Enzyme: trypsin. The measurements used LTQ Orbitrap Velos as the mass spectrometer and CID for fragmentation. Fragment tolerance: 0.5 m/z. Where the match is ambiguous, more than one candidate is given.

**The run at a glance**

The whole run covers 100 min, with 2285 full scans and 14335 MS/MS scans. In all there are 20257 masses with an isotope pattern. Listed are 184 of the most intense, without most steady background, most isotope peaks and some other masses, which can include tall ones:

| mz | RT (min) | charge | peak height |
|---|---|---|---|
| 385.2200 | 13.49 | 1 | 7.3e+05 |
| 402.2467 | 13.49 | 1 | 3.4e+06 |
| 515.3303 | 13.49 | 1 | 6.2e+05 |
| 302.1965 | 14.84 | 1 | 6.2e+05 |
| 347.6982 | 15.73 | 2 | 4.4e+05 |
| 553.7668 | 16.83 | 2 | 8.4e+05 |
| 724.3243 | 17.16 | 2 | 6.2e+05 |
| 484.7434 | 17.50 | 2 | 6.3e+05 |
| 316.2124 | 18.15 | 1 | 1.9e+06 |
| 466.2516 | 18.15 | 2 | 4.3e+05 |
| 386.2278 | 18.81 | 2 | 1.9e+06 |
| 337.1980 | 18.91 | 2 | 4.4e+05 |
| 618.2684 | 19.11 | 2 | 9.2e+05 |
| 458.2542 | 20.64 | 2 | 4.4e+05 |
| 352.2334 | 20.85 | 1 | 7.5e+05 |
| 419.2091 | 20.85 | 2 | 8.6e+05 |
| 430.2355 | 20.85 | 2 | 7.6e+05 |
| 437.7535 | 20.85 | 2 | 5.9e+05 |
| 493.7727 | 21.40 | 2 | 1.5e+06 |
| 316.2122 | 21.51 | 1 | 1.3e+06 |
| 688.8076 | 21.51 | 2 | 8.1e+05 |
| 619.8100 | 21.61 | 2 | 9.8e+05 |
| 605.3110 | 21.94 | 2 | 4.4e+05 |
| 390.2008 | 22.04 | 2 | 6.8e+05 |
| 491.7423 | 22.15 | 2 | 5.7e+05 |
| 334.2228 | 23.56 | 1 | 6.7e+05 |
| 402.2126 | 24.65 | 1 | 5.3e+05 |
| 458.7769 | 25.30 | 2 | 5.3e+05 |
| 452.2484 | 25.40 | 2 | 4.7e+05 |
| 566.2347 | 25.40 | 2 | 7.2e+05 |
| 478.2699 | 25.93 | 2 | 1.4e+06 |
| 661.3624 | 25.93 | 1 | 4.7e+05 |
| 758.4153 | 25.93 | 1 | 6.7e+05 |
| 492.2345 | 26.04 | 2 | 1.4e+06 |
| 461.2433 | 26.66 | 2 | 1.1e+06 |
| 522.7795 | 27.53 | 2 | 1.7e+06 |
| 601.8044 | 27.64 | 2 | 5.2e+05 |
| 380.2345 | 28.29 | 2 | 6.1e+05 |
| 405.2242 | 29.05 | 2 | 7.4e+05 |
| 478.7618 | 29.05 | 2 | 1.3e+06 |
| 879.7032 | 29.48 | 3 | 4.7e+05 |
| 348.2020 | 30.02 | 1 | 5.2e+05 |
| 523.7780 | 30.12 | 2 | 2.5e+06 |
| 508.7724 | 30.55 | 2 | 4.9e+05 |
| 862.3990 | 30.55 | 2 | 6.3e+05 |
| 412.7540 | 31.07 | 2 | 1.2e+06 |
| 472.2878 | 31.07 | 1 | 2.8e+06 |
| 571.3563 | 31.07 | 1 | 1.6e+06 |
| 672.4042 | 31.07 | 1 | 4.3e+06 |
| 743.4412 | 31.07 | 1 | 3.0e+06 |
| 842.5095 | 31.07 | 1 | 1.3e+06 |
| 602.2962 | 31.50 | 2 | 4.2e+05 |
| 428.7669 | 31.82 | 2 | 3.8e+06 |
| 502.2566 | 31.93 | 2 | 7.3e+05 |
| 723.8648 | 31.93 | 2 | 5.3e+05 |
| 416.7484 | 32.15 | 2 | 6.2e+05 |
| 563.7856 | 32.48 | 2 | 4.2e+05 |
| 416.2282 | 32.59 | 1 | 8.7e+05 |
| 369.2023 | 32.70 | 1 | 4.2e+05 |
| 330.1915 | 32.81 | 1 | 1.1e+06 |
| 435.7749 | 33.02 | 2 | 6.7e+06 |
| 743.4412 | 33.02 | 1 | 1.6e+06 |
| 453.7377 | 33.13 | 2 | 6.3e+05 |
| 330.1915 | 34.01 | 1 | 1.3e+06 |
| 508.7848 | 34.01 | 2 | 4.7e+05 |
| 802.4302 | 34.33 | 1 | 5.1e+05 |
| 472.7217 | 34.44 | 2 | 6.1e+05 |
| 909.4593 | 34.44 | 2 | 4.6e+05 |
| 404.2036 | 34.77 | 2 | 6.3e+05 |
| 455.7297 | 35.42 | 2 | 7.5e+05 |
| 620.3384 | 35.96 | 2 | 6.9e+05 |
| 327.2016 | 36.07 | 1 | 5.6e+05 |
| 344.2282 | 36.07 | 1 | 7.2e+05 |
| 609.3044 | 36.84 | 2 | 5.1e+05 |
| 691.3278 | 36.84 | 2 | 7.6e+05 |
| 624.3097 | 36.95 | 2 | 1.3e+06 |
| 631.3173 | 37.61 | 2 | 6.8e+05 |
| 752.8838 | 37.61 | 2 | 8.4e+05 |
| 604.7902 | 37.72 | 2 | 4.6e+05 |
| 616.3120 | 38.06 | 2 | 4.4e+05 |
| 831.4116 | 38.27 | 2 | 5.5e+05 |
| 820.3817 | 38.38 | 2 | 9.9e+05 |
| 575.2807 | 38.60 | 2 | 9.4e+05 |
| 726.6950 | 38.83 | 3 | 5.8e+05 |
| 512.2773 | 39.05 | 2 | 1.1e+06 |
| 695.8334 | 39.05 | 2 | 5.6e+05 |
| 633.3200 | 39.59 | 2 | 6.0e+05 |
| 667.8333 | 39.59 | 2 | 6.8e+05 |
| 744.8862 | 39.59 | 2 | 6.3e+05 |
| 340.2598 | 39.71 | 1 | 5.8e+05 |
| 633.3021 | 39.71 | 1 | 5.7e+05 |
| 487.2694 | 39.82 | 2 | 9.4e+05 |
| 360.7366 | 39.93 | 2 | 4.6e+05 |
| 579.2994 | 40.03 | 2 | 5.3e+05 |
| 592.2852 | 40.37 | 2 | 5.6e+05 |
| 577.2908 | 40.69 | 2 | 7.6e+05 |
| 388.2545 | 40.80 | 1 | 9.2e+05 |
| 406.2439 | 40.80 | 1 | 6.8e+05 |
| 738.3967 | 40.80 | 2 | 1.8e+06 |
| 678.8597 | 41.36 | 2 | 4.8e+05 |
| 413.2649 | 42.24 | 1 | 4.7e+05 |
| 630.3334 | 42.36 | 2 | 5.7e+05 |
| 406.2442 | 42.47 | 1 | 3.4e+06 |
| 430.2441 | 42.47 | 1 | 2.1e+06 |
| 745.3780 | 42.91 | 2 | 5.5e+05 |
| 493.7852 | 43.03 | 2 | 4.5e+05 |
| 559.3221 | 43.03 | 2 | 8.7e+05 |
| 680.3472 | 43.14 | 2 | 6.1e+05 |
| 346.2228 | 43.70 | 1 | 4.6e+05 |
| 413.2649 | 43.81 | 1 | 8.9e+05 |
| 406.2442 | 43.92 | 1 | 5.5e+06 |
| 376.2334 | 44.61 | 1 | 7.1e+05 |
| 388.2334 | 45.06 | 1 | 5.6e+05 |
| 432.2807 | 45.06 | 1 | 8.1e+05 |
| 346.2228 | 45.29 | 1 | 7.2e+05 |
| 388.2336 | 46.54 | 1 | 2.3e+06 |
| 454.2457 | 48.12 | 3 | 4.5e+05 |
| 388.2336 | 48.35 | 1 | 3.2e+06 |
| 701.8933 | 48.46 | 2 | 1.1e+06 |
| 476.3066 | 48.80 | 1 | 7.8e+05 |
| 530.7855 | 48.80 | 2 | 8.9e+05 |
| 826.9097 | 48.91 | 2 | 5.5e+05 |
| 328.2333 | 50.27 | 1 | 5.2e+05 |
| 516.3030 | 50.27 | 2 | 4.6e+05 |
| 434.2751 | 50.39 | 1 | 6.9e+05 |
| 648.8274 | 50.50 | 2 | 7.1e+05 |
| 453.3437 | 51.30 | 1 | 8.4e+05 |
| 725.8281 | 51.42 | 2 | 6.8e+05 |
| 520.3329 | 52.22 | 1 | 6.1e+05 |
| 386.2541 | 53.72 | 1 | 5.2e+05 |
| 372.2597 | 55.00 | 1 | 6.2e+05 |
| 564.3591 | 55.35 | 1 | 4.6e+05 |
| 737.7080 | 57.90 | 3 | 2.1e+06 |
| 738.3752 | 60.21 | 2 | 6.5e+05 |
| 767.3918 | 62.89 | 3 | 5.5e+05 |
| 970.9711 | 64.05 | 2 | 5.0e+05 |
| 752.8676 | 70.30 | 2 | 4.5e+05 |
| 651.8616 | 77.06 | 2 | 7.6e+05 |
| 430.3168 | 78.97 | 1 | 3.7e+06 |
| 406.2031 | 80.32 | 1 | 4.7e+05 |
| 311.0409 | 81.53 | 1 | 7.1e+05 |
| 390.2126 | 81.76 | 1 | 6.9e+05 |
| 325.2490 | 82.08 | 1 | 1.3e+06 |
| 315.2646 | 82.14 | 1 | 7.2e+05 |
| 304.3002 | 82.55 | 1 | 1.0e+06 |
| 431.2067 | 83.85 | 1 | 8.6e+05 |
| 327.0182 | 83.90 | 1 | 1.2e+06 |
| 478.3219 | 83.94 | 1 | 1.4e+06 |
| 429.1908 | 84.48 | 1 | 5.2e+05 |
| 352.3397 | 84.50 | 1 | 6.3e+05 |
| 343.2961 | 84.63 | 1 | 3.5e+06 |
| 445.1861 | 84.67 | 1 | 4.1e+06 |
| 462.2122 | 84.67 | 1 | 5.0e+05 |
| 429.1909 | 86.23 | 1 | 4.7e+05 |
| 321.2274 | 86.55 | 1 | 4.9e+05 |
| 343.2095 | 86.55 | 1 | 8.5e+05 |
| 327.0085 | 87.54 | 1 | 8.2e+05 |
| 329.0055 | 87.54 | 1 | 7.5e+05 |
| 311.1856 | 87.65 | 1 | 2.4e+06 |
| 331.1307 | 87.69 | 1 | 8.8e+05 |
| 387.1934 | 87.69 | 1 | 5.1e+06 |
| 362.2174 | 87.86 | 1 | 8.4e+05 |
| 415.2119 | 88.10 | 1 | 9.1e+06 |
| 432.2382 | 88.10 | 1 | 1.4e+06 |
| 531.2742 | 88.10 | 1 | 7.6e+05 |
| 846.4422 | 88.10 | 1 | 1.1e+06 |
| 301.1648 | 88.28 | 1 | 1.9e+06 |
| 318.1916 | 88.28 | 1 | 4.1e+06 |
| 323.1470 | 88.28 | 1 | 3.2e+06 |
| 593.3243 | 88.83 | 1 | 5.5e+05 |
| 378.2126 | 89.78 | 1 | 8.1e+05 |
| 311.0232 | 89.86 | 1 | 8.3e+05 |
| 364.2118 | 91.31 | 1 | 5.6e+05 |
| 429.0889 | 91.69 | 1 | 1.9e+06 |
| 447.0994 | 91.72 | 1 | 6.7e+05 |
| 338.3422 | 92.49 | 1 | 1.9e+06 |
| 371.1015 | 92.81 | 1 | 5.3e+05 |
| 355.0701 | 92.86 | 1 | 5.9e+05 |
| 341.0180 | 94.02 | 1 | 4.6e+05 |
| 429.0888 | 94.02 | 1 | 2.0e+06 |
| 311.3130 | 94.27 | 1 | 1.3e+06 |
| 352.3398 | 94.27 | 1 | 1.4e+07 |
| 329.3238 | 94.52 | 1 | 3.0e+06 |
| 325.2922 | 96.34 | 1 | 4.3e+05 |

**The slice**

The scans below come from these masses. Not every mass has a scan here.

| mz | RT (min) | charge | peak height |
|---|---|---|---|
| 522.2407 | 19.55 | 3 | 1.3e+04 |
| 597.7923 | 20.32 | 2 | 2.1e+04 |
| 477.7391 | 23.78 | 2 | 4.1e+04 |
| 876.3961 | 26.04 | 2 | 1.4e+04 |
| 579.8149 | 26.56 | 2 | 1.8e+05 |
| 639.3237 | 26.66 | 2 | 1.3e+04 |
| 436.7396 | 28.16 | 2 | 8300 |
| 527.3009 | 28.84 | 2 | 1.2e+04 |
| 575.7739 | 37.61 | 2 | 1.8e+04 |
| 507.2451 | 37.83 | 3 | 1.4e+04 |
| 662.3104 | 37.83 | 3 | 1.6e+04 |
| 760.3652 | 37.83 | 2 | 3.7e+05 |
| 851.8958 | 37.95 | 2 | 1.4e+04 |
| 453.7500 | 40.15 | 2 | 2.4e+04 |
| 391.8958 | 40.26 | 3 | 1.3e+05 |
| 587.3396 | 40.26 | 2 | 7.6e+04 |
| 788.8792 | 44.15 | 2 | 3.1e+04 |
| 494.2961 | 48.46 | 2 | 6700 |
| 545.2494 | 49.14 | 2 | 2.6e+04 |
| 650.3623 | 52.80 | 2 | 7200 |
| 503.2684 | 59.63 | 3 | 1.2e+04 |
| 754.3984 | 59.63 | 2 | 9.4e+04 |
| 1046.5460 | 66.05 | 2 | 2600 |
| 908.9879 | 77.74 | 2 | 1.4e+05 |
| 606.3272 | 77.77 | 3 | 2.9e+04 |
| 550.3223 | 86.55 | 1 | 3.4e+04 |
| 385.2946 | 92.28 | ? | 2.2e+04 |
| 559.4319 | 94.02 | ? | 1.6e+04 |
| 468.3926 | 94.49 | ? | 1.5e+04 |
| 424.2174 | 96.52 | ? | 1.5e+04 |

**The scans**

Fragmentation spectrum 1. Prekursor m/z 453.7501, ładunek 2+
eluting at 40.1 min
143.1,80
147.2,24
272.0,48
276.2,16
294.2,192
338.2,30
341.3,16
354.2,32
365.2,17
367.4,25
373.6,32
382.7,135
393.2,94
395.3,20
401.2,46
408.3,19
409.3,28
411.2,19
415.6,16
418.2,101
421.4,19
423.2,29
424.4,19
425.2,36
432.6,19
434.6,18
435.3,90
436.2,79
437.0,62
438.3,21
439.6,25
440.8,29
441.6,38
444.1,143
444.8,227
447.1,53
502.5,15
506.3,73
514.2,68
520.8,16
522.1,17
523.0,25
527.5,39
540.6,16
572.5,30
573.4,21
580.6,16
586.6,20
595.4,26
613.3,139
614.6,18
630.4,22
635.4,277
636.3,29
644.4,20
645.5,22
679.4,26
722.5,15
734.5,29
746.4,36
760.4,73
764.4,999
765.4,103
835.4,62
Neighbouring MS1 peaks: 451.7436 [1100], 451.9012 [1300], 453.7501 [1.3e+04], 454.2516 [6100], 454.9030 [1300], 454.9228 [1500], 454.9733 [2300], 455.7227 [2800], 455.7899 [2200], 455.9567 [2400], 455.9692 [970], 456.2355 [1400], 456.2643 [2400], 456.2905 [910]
ID: AAEELVFK
Probability correct: 99%
Matched peaks:
- 147.2: y1 +K
- 294.2: y2 +F
- 393.2: y3 +V
- 506.3: y4 +L
- 635.4: y5 +E
- 764.4: y6 +E
- 382.7: y6^2
- 835.4: y7 +A
- 418.2: y7^2
- 143.1: b2 +AA
- 272.0: b3 +E
- 401.2: b4 +E
- 514.2: b5 +L
- 613.3: b6 +V
- 760.4: b7 +F
- 746.4: y6-H2O
- 444.8: p-H2O^2
- 636.3: y5 iso1
- 765.4: y6 iso1

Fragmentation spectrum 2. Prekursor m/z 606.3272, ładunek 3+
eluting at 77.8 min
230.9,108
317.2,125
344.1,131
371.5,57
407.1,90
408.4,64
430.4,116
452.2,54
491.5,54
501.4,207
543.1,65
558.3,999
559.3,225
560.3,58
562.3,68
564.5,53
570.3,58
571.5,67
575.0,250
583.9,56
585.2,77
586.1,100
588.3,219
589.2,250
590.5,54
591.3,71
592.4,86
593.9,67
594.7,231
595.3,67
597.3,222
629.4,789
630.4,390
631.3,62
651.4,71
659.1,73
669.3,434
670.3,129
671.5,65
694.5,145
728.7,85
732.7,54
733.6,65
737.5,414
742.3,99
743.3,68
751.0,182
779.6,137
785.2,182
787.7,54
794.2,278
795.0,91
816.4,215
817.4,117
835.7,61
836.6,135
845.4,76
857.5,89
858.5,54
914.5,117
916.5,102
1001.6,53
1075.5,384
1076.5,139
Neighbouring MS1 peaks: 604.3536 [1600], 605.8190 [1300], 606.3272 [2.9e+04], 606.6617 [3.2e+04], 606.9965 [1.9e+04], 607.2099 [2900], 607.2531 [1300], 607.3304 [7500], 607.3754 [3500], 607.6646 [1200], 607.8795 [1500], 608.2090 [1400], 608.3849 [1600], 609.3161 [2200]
ID: TEIPEVFSGDIAGAIGLK
Probability correct: 99%
Matched peaks:
- 317.2: y3 +GLK
- 430.4: y4 +I
- 558.3: y6 +GA
- 629.4: y7 +A
- 857.5: y9 +DI
- 914.5: y10 +G
- 1001.6: y11 +S
- 575.0: y12^2 +F
- 737.5: y15^2 +PEV
- 794.2: y16^2 +I
- 230.9: b2 +TE
- 344.1: b3 +I
- 570.3: b5 +PE
- 669.3: b6 +V
- 816.4: b7 +F
- 1075.5: b10 +SGD
- 594.7: b11^2 +I
- 694.5: b14^2 +AGA
- 751.0: b15^2 +I
- 779.6: b16^2 +G
- 501.4: y5 or y11^2
- 559.3: y6 iso1
- 670.3: b6 iso1
- 817.4: b7 iso1
- 1076.5: b10 iso1

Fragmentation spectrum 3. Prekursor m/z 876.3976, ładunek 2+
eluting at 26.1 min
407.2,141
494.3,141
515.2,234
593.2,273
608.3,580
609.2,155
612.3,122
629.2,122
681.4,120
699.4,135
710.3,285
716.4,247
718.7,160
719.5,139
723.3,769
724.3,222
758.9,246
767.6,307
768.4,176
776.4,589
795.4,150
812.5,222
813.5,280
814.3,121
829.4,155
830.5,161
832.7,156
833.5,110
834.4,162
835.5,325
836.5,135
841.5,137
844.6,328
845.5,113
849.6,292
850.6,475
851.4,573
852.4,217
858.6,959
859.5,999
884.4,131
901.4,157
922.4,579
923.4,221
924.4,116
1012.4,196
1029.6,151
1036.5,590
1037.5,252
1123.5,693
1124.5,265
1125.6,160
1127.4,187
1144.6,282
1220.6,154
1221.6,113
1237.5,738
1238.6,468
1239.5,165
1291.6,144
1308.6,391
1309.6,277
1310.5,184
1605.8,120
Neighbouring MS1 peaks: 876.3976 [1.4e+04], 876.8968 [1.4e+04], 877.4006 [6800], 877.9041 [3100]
ID: not identified

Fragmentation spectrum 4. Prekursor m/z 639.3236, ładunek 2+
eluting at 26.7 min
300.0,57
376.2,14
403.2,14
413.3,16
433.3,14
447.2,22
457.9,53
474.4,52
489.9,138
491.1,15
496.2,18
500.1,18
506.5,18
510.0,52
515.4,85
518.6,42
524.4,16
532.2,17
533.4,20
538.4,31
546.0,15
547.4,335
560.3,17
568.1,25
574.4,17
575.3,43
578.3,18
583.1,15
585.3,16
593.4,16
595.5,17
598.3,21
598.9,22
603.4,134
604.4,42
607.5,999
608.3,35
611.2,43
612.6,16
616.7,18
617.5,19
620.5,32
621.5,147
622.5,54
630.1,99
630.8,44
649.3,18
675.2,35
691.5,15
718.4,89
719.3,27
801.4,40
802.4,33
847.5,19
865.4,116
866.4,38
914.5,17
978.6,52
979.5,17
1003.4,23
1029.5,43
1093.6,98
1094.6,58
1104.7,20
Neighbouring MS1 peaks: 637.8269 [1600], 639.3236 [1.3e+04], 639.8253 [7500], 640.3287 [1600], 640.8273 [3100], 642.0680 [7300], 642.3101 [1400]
ID: AIDLM[+15.9949]DEAGAKK
Probability correct: 99%
Matched peaks:
- 474.4: y5
- 603.4: y6 +E
- 718.4: y7 +D
- 865.4: y8 +M[+15.9949]
- 978.6: y9 +L
- 489.9: y9^2
- 1093.6: y10 +D
- 547.4: y10^2
- 675.2: b6
- 1003.4: b10
- 630.1: p-H2O^2
- 604.4: y6 iso1
- 719.3: y7 iso1
- 866.4: y8 iso1
- 979.5: y9 iso1
- 1094.6: y10 iso1

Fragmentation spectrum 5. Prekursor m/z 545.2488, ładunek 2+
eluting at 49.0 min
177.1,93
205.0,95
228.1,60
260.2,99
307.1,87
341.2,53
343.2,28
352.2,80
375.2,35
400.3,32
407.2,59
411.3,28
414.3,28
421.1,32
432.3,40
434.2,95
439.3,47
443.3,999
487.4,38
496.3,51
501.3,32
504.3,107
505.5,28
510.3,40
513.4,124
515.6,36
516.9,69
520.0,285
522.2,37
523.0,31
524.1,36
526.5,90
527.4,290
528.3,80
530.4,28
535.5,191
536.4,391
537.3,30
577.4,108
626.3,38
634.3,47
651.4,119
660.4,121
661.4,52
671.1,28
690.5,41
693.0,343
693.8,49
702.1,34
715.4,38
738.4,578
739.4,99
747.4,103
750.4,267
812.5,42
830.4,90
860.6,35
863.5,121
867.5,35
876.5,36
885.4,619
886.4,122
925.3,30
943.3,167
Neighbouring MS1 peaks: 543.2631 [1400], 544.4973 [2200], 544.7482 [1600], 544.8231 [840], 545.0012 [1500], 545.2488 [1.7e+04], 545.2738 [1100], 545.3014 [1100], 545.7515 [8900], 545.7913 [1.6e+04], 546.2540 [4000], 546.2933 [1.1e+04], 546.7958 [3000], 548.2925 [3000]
ID: GFFSM[+15.9949]EDLK
Probability correct: 99%
Matched peaks:
- 260.2: y2 +LK
- 375.2: y3 +D
- 504.3: y4 +E
- 651.4: y5 +M[+15.9949]
- 738.4: y6 +S
- 885.4: y7 +F
- 443.3: y7^2
- 516.9: y8^2 +F
- 205.0: b2 +GF
- 352.2: b3 +F
- 439.3: b4 +S
- 715.4: b6 +M[+15.9949]E
- 830.4: b7 +D
- 943.3: b8 +L
- 634.3: y5-NH3
- 867.5: y7-H2O
- 925.3: b8-H2O
- 177.1: a2
- 536.4: p-H2O^2
- 505.5: y4 iso1
- 739.4: y6 iso1
- 886.4: y7 iso1

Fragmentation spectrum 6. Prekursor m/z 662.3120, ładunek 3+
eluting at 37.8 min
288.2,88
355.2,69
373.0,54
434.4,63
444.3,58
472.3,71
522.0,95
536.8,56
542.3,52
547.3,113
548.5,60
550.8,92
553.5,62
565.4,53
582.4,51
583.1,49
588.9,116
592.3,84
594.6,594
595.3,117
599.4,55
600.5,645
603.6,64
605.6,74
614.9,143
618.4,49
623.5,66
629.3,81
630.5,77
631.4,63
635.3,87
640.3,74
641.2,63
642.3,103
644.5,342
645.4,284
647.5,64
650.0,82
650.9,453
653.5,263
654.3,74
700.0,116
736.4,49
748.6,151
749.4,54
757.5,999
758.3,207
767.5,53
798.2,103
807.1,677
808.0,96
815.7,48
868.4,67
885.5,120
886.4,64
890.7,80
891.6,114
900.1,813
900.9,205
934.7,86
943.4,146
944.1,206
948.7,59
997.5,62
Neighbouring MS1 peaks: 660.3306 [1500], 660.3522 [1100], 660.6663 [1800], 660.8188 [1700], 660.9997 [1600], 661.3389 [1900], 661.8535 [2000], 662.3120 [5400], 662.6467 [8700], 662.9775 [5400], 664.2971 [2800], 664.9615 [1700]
ID: VSWVDDKGNVQTNM[+15.9949]GYR
Probability correct: 99%
Matched peaks:
- 542.3: y4
- 885.5: y7 +QTN
- 642.3: y11^2
- 700.0: y12^2 +D
- 807.1: y14^2 +VD
- 900.1: y15^2 +W
- 600.5: y15^3
- 943.4: y16^2 +S
- 373.0: b3 +VSW
- 472.3: b4 +V
- 550.8: b10^2
- 614.9: b11^2 +Q
- 868.4: y7-NH3
- 355.2: b3-H2O
- 757.5: y6 or y13^2
- 886.4: y7 iso1

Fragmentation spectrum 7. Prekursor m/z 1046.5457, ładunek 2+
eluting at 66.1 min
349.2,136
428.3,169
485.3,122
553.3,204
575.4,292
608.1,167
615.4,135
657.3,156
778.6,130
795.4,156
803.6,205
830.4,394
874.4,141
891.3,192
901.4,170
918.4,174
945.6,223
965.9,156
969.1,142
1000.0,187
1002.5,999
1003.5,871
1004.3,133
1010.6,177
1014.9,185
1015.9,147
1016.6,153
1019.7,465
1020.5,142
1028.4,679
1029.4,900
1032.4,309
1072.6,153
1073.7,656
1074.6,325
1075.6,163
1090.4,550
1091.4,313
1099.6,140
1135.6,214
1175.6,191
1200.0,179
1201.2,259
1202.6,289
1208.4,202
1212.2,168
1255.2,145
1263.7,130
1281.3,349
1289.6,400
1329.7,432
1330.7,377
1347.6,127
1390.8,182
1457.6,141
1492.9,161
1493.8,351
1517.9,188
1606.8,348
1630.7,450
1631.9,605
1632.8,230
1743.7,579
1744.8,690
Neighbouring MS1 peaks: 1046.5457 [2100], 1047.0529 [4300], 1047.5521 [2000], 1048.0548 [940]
ID: DAASAAIYGAQAGN[+0.9840]GVVIITTK
Probability correct: 95%
Matched peaks:
- 349.2: y3 +TTK
- 575.4: y5 +II
- 830.4: y8 +GVV
- 945.6: y9 +N[+0.9840]
- 1002.5: y10 +G
- 1073.7: y11 +A
- 1329.7: y14 +GAQ
- 1492.9: y15 +Y
- 803.6: y16^2 +I
- 891.3: b10
- 1019.7: b11 +Q
- 1090.4: b12 +A
- 1517.9: b17
- 1630.7: b18 +I
- 1743.7: b19 +I
- 657.3: y6-NH3
- 1072.6: b12-H2O
- 874.4: y18^2 or b10-NH3
- 1074.6: y11 iso1
- 1091.4: b12 iso1
- 1330.7: y14 iso1
- 1744.8: b19 iso1

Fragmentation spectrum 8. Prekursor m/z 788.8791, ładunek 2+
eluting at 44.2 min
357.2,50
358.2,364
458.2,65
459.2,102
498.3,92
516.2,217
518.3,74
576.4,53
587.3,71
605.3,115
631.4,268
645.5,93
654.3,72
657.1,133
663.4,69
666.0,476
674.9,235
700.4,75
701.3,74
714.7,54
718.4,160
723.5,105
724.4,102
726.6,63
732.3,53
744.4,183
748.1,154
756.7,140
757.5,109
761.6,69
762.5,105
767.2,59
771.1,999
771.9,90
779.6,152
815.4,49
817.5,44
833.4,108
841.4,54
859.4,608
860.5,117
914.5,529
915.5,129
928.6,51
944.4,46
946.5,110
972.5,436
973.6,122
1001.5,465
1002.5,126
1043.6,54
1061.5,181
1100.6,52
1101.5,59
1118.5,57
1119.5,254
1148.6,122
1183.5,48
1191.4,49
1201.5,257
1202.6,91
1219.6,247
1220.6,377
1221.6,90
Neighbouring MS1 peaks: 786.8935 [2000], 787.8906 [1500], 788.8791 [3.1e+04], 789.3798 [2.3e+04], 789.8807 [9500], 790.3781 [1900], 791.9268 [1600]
ID: IDQTM[+15.9949]IDLDGTPNK
Probability correct: 99%
Matched peaks:
- 358.2: y3 +PNK
- 459.2: y4 +T
- 516.2: y5 +G
- 631.4: y6 +D
- 744.4: y7 +L
- 859.4: y8 +D
- 972.5: y9 +I
- 1119.5: y10 +M[+15.9949]
- 1220.6: y11 +T
- 674.9: y12^2 +Q
- 732.3: y13^2 +D
- 357.2: b3 +IDQ
- 458.2: b4 +T
- 605.3: b5 +M[+15.9949]
- 718.4: b6 +I
- 833.4: b7 +D
- 946.5: b8 +L
- 1061.5: b9 +D
- 1118.5: b10 +G
- 1219.6: b11 +T
- 498.3: y5-H2O
- 841.4: y8-H2O
- 666.0: y12-H2O^2
- 723.5: y13-H2O^2
- 587.3: b5-H2O
- 700.4: b6-H2O
- 815.4: b7-H2O
- 1043.6: b9-H2O
- 1100.6: b10-H2O
- 1201.5: b11-H2O
- 860.5: y8 iso1
- 973.6: y9 iso1
- 1221.6: y11 iso1

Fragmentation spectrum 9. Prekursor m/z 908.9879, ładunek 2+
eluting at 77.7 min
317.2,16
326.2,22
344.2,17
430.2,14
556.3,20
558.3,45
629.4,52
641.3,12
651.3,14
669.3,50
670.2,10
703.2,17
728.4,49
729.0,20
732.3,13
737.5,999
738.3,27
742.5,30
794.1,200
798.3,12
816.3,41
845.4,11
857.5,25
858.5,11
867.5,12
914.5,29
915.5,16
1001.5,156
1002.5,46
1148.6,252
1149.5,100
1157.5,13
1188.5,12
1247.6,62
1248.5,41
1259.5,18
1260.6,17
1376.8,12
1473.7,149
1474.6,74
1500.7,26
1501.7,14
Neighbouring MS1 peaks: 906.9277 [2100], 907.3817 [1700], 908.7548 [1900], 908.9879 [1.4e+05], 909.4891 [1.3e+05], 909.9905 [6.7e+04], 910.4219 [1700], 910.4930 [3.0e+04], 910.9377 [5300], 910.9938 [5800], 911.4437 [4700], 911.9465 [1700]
Same neutral mass as scan 2, in a different charge state and at about the same time. The peaks in common include that scan's y4, y6, y7, y9, y10, y11, y15^2 and y16^2.
ID: TEIPEVFSGDIAGAIGLK
Probability correct: 99%
Matched peaks:
- 317.2: y3 +GLK
- 430.2: y4 +I
- 558.3: y6 +GA
- 629.4: y7 +A
- 742.5: y8 +I
- 857.5: y9 +D
- 914.5: y10 +G
- 1001.5: y11 +S
- 1148.6: y12 +F
- 1247.6: y13 +V
- 1473.7: y15 +PE
- 737.5: y15^2
- 794.1: y16^2 +I
- 669.3: b6
- 816.3: b7 +F
- 1188.5: b11
- 1500.7: b15
- 728.4: y15-H2O^2
- 326.2: b3-H2O
- 651.3: b6-H2O
- 798.3: b7-H2O
- 670.2: b6 iso1
- 858.5: y9 iso1
- 915.5: y10 iso1
- 1002.5: y11 iso1
- 1149.5: y12 iso1
- 1248.5: y13 iso1
- 1474.6: y15 iso1
- 1501.7: b15 iso1

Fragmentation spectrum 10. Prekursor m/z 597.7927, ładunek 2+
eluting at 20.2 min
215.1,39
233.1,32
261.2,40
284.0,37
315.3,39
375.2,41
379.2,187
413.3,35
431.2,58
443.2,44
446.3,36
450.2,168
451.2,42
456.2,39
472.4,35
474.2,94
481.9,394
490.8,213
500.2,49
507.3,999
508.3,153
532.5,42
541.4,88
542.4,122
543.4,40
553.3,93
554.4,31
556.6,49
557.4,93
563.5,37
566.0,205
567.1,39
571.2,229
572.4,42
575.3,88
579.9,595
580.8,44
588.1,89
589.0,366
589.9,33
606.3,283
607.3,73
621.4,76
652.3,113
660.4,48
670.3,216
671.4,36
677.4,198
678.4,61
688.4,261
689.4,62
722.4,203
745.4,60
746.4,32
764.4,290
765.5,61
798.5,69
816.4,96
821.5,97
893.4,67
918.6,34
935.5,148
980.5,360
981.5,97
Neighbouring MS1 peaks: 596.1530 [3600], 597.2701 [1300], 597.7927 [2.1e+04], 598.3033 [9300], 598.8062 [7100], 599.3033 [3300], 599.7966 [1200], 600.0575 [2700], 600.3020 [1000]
ID: ITSESAVGAGM[+15.9949]R
Probability correct: 99%
Matched peaks:
- 379.2: y3 +GM[+15.9949]R
- 450.2: y4 +A
- 507.3: y5 +G
- 606.3: y6 +V
- 677.4: y7 +A
- 764.4: y8 +S
- 893.4: y9 +E
- 980.5: y10 +S
- 490.8: y10^2
- 541.4: y11^2 +T
- 215.1: b2 +IT
- 431.2: b4 +SE
- 688.4: b7 +SAV
- 745.4: b8 +G
- 816.4: b9 +A
- 481.9: y10-H2O^2
- 413.3: b4-H2O
- 500.2: b5-H2O
- 571.2: b6-H2O
- 670.3: b7-H2O
- 798.5: b9-H2O
- 589.0: p-H2O^2
- 451.2: y4 iso1
- 508.3: y5 iso1
- 572.4: b6-H2O iso1
- 607.3: y6 iso1
- 671.4: b7-H2O iso1
- 678.4: y7 iso1
- 689.4: b7 iso1
- 765.5: y8 iso1
- 981.5: y10 iso1

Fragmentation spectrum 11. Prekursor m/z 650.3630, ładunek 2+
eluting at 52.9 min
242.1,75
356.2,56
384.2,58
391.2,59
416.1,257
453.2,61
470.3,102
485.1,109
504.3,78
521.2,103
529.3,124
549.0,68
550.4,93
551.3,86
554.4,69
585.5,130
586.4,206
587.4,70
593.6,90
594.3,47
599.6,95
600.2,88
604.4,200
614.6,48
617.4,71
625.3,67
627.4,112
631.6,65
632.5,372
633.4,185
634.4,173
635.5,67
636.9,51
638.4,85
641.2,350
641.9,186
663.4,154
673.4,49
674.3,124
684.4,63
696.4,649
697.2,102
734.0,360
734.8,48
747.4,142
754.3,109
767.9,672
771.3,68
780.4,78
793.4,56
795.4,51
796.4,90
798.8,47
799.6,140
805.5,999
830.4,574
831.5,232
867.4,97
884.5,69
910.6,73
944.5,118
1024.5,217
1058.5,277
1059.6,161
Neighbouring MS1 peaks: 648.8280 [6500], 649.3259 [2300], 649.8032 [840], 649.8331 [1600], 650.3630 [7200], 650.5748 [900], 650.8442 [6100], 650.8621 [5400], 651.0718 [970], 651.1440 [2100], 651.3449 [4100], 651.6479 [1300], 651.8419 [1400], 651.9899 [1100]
ID: IQNNPFGIQIR
Probability correct: 90%
Matched peaks:
- 416.1: y3 +QIR
- 529.3: y4 +I
- 586.4: y5 +G
- 830.4: y7 +PF
- 944.5: y8 +N
- 1058.5: y9 +N
- 242.1: b2 +IQ
- 356.2: b3 +N
- 470.3: b4 +N
- 771.3: b7 +PFG
- 884.5: b8 +I
- 453.2: b4-NH3
- 696.4: b6-H2O
- 754.3: b7-NH3
- 867.4: b8-NH3
- 641.2: p-H2O^2
- 587.4: y5 iso1
- 697.2: b6-H2O iso1
- 831.5: y7 iso1
- 1059.6: y9 iso1

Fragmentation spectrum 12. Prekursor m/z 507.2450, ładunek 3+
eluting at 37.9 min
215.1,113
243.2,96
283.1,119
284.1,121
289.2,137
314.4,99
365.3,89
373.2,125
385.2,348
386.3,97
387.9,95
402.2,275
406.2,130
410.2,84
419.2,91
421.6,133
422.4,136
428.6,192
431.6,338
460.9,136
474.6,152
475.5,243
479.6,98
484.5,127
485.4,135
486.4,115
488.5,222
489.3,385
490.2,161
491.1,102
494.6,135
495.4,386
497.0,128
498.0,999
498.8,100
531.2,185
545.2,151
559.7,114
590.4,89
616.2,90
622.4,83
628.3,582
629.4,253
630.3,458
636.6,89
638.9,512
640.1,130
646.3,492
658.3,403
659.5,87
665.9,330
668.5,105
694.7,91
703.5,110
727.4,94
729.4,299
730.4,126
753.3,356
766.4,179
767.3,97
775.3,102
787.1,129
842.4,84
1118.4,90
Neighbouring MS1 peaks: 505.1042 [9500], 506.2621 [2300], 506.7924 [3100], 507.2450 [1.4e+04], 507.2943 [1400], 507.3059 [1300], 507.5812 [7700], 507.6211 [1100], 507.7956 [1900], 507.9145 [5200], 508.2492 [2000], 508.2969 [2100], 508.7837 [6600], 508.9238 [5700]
ID: IEASSGLSEDEINR
Probability correct: 99%
Matched peaks:
- 289.2: y2 +NR
- 402.2: y3 +I
- 531.2: y4 +E
- 646.3: y5 +D
- 775.3: y6 +E
- 431.6: y7^2 +S
- 488.5: y8^2 +L
- 243.2: b2 +IE
- 545.2: b6
- 658.3: b7 +L
- 495.4: b10^2 +SED
- 1118.4: b11 +E
- 559.7: b11^2
- 616.2: b12^2 +I
- 385.2: y3-NH3
- 628.3: y5-H2O
- 727.4: b8-H2O
- 215.1: a2
- 373.2: b8^2 or a4
- 386.3: y3-NH3 iso1
- 629.4: y5-H2O iso1
- 659.5: b7 iso1

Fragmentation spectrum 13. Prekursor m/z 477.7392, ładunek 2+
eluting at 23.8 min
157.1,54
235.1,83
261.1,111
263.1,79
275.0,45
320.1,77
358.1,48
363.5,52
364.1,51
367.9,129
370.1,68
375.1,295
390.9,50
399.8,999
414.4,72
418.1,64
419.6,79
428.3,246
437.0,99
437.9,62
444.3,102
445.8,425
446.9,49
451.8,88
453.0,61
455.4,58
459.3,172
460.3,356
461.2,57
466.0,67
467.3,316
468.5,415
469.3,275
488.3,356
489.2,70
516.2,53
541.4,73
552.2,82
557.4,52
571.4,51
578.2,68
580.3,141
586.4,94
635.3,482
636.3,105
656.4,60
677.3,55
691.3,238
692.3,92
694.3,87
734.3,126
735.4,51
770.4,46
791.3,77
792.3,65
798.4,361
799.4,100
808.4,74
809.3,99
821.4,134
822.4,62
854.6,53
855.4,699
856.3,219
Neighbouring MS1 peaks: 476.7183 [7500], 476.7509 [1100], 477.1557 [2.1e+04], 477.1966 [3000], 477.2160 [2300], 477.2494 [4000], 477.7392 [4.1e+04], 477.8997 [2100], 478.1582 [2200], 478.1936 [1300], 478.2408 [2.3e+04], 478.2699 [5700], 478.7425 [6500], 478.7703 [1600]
ID: VGYM[+15.9949]LNNK
Probability correct: 99%
Matched peaks:
- 261.1: y2 +NK
- 375.1: y3 +N
- 488.3: y4 +L
- 635.3: y5 +M[+15.9949]
- 798.4: y6 +Y
- 399.8: y6^2
- 855.4: y7 +G
- 428.3: y7^2
- 157.1: b2 +VG
- 320.1: b3 +Y
- 580.3: b5 +M[+15.9949]L
- 694.3: b6 +N
- 808.4: b7 +N
- 358.1: y3-NH3
- 677.3: b6-NH3
- 791.3: b7-NH3
- 552.2: a5
- 468.5: p-H2O^2
- 489.2: y4 iso1
- 636.3: y5 iso1
- 799.4: y6 iso1
- 856.3: y7 iso1

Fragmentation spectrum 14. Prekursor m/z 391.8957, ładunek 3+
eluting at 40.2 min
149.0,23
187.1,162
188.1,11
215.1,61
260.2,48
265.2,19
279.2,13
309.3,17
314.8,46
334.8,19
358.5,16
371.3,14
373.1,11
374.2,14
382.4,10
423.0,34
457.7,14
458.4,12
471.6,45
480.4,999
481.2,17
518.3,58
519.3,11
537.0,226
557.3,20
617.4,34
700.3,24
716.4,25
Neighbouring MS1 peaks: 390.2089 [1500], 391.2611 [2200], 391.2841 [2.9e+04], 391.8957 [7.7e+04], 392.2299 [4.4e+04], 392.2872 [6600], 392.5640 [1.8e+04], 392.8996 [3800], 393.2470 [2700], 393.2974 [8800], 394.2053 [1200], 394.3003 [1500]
ID: TLDKVVEEIK
Probability correct: 99%
Matched peaks:
- 260.2: y2 +IK
- 518.3: y4 +EE
- 617.4: y5 +V
- 716.4: y6 +V
- 423.0: y7^2 +K
- 480.4: y8^2 +D
- 537.0: y9^2 +L
- 215.1: b2 +TL
- 557.3: b5 +DKV
- 187.1: a2
- 519.3: y4 iso1

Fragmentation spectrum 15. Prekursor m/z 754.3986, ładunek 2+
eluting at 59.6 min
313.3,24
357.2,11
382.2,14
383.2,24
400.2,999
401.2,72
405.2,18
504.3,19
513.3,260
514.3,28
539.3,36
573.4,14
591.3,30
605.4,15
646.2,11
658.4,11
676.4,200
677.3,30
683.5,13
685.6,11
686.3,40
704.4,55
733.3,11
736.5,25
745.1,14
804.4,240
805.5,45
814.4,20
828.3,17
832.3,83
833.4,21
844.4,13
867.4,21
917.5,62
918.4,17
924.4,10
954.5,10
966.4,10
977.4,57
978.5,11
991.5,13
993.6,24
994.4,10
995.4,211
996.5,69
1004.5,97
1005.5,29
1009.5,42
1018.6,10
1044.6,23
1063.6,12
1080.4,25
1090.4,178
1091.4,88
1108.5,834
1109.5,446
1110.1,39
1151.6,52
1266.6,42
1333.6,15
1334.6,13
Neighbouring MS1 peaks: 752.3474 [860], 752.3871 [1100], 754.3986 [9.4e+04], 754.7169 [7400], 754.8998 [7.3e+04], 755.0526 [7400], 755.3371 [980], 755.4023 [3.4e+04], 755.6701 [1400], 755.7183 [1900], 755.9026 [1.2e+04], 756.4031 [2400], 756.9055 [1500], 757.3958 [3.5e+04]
ID: AAVDFSIQYIPQR
Probability correct: 99%
Matched peaks:
- 400.2: y3 +PQR
- 513.3: y4 +I
- 676.4: y5 +Y
- 804.4: y6 +Q
- 917.5: y7 +I
- 1004.5: y8 +S
- 1151.6: y9 +F
- 1266.6: y10 +D
- 591.3: b6
- 704.4: b7 +I
- 832.3: b8 +Q
- 995.4: b9 +Y
- 1108.5: b10 +I
- 383.2: y3-NH3
- 686.3: b7-H2O
- 977.4: b9-H2O
- 1090.4: b10-H2O
- 401.2: y3 iso1
- 514.3: y4 iso1
- 677.3: y5 iso1
- 805.5: y6 iso1
- 833.4: b8 iso1
- 918.4: y7 iso1
- 996.5: b9 iso1
- 1005.5: y8 iso1
- 1091.4: b10-H2O iso1
- 1109.5: b10 iso1

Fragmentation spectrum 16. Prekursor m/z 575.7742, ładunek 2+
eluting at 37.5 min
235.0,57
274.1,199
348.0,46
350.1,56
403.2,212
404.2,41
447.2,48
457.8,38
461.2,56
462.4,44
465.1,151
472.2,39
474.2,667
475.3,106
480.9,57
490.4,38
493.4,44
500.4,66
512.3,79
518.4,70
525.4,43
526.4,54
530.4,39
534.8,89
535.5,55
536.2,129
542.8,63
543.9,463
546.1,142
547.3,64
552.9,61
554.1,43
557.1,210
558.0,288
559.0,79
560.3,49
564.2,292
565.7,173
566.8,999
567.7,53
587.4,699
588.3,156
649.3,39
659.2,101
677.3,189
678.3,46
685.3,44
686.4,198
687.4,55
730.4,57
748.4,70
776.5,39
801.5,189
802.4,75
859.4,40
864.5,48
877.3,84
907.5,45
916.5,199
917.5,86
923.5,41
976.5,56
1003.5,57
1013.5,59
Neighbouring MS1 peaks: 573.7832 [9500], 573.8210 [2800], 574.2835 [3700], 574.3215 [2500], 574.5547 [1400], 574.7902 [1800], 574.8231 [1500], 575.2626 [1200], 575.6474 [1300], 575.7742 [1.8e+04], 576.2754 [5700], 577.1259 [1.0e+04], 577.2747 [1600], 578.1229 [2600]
ID: M[+15.9949]SDDVIAEVR
Probability correct: 99%
Matched peaks:
- 274.1: y2 +VR
- 403.2: y3 +E
- 474.2: y4 +A
- 587.4: y5 +I
- 686.4: y6 +V
- 801.5: y7 +D
- 916.5: y8 +D
- 1003.5: y9 +S
- 235.0: b2 +M[+15.9949]S
- 350.1: b3 +D
- 465.1: b4 +D
- 564.2: b5 +V
- 677.3: b6 +I
- 748.4: b7 +A
- 877.3: b8 +E
- 976.5: b9 +V
- 447.2: b4-H2O
- 546.1: b5-H2O
- 659.2: b6-H2O
- 859.4: b8-H2O
- 536.2: a5
- 649.3: a6
- 566.8: p-H2O^2
- 404.2: y3 iso1
- 475.3: y4 iso1
- 547.3: b5-H2O iso1
- 588.3: y5 iso1
- 678.3: b6 iso1
- 687.4: y6 iso1
- 802.4: y7 iso1
- 917.5: y8 iso1

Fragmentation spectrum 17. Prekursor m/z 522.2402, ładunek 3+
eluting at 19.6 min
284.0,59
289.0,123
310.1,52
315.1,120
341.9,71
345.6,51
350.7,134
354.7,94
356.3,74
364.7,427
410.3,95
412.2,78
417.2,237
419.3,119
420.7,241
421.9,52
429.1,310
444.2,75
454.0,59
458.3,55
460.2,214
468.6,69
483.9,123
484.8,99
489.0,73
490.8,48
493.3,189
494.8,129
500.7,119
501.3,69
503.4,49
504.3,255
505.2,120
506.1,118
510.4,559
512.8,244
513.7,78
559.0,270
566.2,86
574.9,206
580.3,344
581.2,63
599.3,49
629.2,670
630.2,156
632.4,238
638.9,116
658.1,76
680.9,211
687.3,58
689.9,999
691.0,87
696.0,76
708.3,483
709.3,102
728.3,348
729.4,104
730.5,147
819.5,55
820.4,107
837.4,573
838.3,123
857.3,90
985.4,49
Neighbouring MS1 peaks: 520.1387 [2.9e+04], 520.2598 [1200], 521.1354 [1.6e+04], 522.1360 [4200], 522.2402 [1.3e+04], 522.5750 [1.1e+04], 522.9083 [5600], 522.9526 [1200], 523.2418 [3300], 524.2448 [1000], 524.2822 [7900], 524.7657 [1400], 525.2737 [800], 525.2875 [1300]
ID: RDENNVEQYQNR
Probability correct: 99%
Matched peaks:
- 289.0: y2 +NR
- 417.2: y3 +Q
- 580.3: y4 +Y
- 708.3: y5 +Q
- 354.7: y5^2
- 837.4: y6 +E
- 419.3: y6^2
- 629.2: b5
- 315.1: b5^2
- 728.3: b6 +V
- 364.7: b6^2
- 857.3: b7 +E
- 429.1: b7^2
- 985.4: b8 +Q
- 493.3: b8^2
- 574.9: b9^2 +Y
- 638.9: b10^2 +Q
- 820.4: y6-NH3
- 410.3: y6-H2O^2
- 581.2: y4 iso1
- 630.2: b5 iso1
- 709.3: y5 iso1
- 729.4: b6 iso1
- 838.3: y6 iso1

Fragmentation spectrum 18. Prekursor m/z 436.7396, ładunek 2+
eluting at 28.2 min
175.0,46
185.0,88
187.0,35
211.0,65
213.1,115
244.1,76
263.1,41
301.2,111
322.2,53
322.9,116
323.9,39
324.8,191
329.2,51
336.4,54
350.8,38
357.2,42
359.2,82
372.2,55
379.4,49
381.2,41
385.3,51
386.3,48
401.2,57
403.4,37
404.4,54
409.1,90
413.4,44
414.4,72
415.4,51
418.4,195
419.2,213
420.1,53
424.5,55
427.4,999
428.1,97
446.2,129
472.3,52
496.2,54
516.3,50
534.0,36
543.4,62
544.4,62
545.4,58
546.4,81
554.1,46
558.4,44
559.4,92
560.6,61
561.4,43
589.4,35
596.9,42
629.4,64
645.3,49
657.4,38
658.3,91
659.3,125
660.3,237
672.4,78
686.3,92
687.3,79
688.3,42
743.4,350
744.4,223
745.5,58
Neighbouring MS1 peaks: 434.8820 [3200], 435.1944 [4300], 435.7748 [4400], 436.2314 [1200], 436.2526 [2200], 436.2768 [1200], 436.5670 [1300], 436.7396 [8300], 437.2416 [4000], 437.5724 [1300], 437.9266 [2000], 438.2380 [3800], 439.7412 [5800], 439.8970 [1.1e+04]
ID: EAILSDPK
Probability correct: 99%
Matched peaks:
- 244.1: y2 +PK
- 359.2: y3 +D
- 446.2: y4 +S
- 559.4: y5 +L
- 672.4: y6 +I
- 743.4: y7 +A
- 629.4: b6
- 409.1: b4-H2O
- 496.2: b5-H2O

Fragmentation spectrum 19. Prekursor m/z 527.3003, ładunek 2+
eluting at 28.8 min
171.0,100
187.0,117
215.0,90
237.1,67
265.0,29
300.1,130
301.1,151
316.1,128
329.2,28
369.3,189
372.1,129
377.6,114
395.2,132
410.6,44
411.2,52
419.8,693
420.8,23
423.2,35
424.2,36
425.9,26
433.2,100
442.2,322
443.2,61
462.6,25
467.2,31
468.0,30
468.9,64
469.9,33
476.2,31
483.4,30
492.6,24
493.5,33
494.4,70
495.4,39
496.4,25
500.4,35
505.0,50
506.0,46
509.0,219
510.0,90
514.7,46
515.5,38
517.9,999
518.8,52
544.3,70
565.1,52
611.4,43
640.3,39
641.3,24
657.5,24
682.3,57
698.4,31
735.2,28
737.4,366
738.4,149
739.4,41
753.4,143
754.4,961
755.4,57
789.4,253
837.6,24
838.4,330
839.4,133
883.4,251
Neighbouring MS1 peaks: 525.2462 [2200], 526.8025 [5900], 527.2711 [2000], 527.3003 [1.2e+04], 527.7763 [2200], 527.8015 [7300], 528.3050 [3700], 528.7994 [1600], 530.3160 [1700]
ID: AVEPLTAAPGK
Probability correct: 99%
Matched peaks:
- 301.1: y3 +PGK
- 372.1: y4 +A
- 544.3: y6 +TA
- 657.5: y7 +L
- 329.2: y7^2
- 754.4: y8 +P
- 377.6: y8^2
- 883.4: y9 +E
- 442.2: y9^2
- 171.0: b2 +AV
- 300.1: b3 +E
- 611.4: b6 +PLT
- 682.3: b7 +A
- 753.4: b8 +A
- 187.0: y2-NH3
- 640.3: y7-NH3
- 737.4: y8-NH3
- 433.2: y9-H2O^2
- 517.9: p-H2O^2
- 738.4: y8-NH3 iso1
- 755.4: y8 iso1

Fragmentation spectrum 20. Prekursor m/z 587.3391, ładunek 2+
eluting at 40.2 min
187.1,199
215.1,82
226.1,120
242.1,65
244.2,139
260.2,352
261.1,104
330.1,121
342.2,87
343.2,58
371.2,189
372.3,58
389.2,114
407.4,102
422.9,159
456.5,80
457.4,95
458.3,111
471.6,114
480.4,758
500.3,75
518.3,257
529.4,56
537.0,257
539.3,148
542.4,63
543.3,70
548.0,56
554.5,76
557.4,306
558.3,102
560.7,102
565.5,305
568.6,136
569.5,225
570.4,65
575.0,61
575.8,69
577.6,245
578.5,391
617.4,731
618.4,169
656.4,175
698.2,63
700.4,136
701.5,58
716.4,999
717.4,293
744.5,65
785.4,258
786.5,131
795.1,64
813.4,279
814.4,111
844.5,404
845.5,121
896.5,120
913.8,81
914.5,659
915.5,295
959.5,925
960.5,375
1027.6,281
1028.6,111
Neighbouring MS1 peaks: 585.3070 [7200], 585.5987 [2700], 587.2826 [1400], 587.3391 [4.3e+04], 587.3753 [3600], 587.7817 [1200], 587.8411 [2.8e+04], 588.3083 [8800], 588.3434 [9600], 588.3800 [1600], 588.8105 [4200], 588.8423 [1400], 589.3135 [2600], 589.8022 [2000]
The same neutral mass as scan 14, in a different charge state and at about the same time. Recurring here: scan 14's b5, y2, y4, y5, y6, y7^2, y8^2 and y9^2.
ID: TLDKVVEEIK
Probability correct: 99%
Matched peaks:
- 260.2: y2 +IK
- 389.2: y3 +E
- 518.3: y4 +E
- 617.4: y5 +V
- 716.4: y6 +V
- 844.5: y7 +K
- 422.9: y7^2
- 959.5: y8 +D
- 480.4: y8^2
- 537.0: y9^2 +L
- 215.1: b2 +TL
- 330.1: b3 +D
- 458.3: b4 +K
- 557.4: b5 +V
- 656.4: b6 +V
- 785.4: b7 +E
- 914.5: b8 +E
- 1027.6: b9 +I
- 242.1: y2-H2O
- 371.2: y3-H2O
- 500.3: y4-H2O
- 539.3: b5-H2O
- 896.5: b8-H2O
- 187.1: a2
- 529.4: a5
- 578.5: p-H2O^2
- 558.3: b5 iso1
- 618.4: y5 iso1
- 717.4: y6 iso1
- 786.5: b7 iso1
- 845.5: y7 iso1
- 915.5: b8 iso1
- 960.5: y8 iso1
- 1028.6: b9 iso1

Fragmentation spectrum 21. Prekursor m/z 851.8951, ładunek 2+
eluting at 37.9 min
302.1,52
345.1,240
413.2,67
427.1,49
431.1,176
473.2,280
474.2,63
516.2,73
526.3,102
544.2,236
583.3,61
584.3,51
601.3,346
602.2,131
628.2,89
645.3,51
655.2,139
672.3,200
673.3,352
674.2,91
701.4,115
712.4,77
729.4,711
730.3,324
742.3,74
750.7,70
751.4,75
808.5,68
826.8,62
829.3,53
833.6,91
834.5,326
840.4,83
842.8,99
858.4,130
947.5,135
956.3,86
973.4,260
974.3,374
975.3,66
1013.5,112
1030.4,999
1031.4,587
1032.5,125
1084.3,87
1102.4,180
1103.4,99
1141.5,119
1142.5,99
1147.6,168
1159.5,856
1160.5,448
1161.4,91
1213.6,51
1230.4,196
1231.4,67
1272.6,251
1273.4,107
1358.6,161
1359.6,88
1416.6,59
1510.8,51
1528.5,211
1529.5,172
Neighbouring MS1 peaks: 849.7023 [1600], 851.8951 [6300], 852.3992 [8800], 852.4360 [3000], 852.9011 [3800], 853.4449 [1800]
ID: SDVEIEGDEGAQQGIR
Probability correct: 99%
Matched peaks:
- 345.1: y3 +GIR
- 473.2: y4 +Q
- 601.3: y5 +Q
- 672.3: y6 +A
- 729.4: y7 +G
- 858.4: y8 +E
- 973.4: y9 +D
- 1030.4: y10 +G
- 1159.5: y11 +E
- 1272.6: y12 +I
- 701.4: y13^2 +E
- 750.7: y14^2 +V
- 808.5: y15^2 +D
- 302.1: b3 +SDV
- 431.1: b4 +E
- 544.2: b5 +I
- 673.3: b6 +E
- 974.3: b9 +GDE
- 1102.4: b11 +GA
- 1230.4: b12 +Q
- 1358.6: b13 +Q
- 1528.5: b15 +GI
- 583.3: y5-H2O
- 840.4: y8-H2O
- 1141.5: y11-H2O
- 413.2: b4-H2O
- 526.3: b5-H2O
- 655.2: b6-H2O
- 956.3: b9-H2O
- 1084.3: b11-H2O
- 1213.6: b12-NH3
- 516.2: a5
- 645.3: a6
- 1013.5: y10-NH3 or b10-H2O
- 842.8: p-H2O^2
- 474.2: y4 iso1
- 602.2: y5 iso1
- 674.2: b6 iso1
- 975.3: b9 iso1
- 1103.4: b11 iso1
- 1160.5: y11 iso1
- 1231.4: b12 iso1
- 1273.4: y12 iso1
- 1359.6: b13 iso1
- 1529.5: b15 iso1

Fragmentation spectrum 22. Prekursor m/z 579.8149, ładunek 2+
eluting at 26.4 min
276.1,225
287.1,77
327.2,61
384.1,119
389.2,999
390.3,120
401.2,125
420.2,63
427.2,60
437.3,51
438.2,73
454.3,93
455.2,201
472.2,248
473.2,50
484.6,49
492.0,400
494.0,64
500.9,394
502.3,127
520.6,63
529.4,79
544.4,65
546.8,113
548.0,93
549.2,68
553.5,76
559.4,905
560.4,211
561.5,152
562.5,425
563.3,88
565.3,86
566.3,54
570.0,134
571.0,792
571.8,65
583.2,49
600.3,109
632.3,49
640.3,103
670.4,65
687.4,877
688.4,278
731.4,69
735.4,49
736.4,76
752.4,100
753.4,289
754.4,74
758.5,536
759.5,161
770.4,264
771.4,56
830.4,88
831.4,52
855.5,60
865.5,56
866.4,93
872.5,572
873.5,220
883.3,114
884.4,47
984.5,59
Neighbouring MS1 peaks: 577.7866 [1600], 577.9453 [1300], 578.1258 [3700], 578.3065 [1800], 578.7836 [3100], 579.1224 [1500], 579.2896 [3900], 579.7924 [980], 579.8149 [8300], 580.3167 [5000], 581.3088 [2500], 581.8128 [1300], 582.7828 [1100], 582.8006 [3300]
ID: TGQNAQGILTR
Probability correct: 99%
Matched peaks:
- 276.1: y2 +TR
- 389.2: y3 +L
- 502.3: y4 +I
- 559.4: y5 +G
- 687.4: y6 +Q
- 758.5: y7 +A
- 872.5: y8 +N
- 500.9: y9^2 +Q
- 529.4: y10^2 +G
- 287.1: b3 +TGQ
- 401.2: b4 +N
- 472.2: b5 +A
- 600.3: b6 +Q
- 770.4: b8 +GI
- 883.3: b9 +L
- 984.5: b10 +T
- 670.4: y6-NH3
- 384.1: b4-NH3
- 454.3: b5-H2O
- 455.2: b5-NH3
- 583.2: b6-NH3
- 640.3: b7-NH3
- 752.4: b8-H2O
- 753.4: b8-NH3
- 865.5: b9-H2O
- 866.4: b9-NH3
- 571.0: p-H2O^2
- 390.3: y3 iso1
- 473.2: b5 iso1
- 560.4: y5 iso1
- 688.4: y6 iso1
- 754.4: b8-NH3 iso1
- 759.5: y7 iso1
- 771.4: b8 iso1
- 873.5: y8 iso1
- 884.4: b9 iso1

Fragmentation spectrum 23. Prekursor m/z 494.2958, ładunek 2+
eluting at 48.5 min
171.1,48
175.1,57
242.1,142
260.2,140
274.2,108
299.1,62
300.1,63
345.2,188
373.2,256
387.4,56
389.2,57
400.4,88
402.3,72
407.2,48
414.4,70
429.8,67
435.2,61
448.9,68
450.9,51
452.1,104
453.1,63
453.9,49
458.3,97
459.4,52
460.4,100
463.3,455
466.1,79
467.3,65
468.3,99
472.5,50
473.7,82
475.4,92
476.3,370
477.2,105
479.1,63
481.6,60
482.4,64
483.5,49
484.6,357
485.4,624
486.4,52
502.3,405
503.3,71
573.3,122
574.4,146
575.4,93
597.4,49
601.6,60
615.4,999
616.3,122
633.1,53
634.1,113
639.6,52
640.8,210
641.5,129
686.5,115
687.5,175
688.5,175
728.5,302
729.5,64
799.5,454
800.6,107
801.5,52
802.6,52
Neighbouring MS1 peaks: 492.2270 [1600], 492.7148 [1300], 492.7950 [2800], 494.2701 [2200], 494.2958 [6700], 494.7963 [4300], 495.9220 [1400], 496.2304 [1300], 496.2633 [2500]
ID: TSAIIDIVR
Probability correct: 99%
Matched peaks:
- 175.1: y1 +R
- 274.2: y2 +V
- 387.4: y3 +I
- 502.3: y4 +D
- 615.4: y5 +I
- 728.5: y6 +I
- 799.5: y7 +A
- 400.4: y7^2
- 260.2: b3 +TSA
- 373.2: b4 +I
- 597.4: y5-H2O
- 171.1: b2-H2O
- 242.1: b3-H2O
- 468.3: b5-H2O
- 345.2: a4
- 458.3: a5
- 573.3: a6
- 485.4: p-H2O^2
- 503.3: y4 iso1
- 616.3: y5 iso1
- 729.5: y6 iso1
- 800.6: y7 iso1

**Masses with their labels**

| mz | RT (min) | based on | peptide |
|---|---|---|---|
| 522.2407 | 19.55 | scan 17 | RDENNVEQYQNR |
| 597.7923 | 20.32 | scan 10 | ITSESAVGAGM[+15.9949]R |
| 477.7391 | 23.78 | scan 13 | VGYM[+15.9949]LNNK |
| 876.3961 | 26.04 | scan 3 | unlabelled |
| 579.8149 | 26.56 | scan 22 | TGQNAQGILTR |
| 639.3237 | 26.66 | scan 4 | AIDLM[+15.9949]DEAGAKK |
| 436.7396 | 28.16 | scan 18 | EAILSDPK |
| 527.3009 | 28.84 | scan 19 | AVEPLTAAPGK |
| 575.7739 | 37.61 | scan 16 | M[+15.9949]SDDVIAEVR |
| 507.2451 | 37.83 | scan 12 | IEASSGLSEDEINR |
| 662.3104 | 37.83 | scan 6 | VSWVDDKGNVQTNM[+15.9949]GYR |
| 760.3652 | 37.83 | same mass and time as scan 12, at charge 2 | IEASSGLSEDEINR |
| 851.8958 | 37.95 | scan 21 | SDVEIEGDEGAQQGIR |
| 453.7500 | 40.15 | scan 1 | AAEELVFK |
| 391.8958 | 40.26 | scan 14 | TLDKVVEEIK |
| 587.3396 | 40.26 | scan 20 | TLDKVVEEIK |
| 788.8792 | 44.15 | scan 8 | IDQTM[+15.9949]IDLDGTPNK |
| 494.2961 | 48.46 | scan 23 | TSAIIDIVR |
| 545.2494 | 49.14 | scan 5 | GFFSM[+15.9949]EDLK |
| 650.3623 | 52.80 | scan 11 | IQNNPFGIQIR |
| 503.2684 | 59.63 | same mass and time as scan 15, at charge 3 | AAVDFSIQYIPQR |
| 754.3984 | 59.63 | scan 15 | AAVDFSIQYIPQR |
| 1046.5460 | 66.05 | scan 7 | DAASAAIYGAQAGN[+0.9840]GVVIITTK |
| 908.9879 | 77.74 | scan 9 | TEIPEVFSGDIAGAIGLK |
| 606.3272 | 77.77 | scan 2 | TEIPEVFSGDIAGAIGLK |
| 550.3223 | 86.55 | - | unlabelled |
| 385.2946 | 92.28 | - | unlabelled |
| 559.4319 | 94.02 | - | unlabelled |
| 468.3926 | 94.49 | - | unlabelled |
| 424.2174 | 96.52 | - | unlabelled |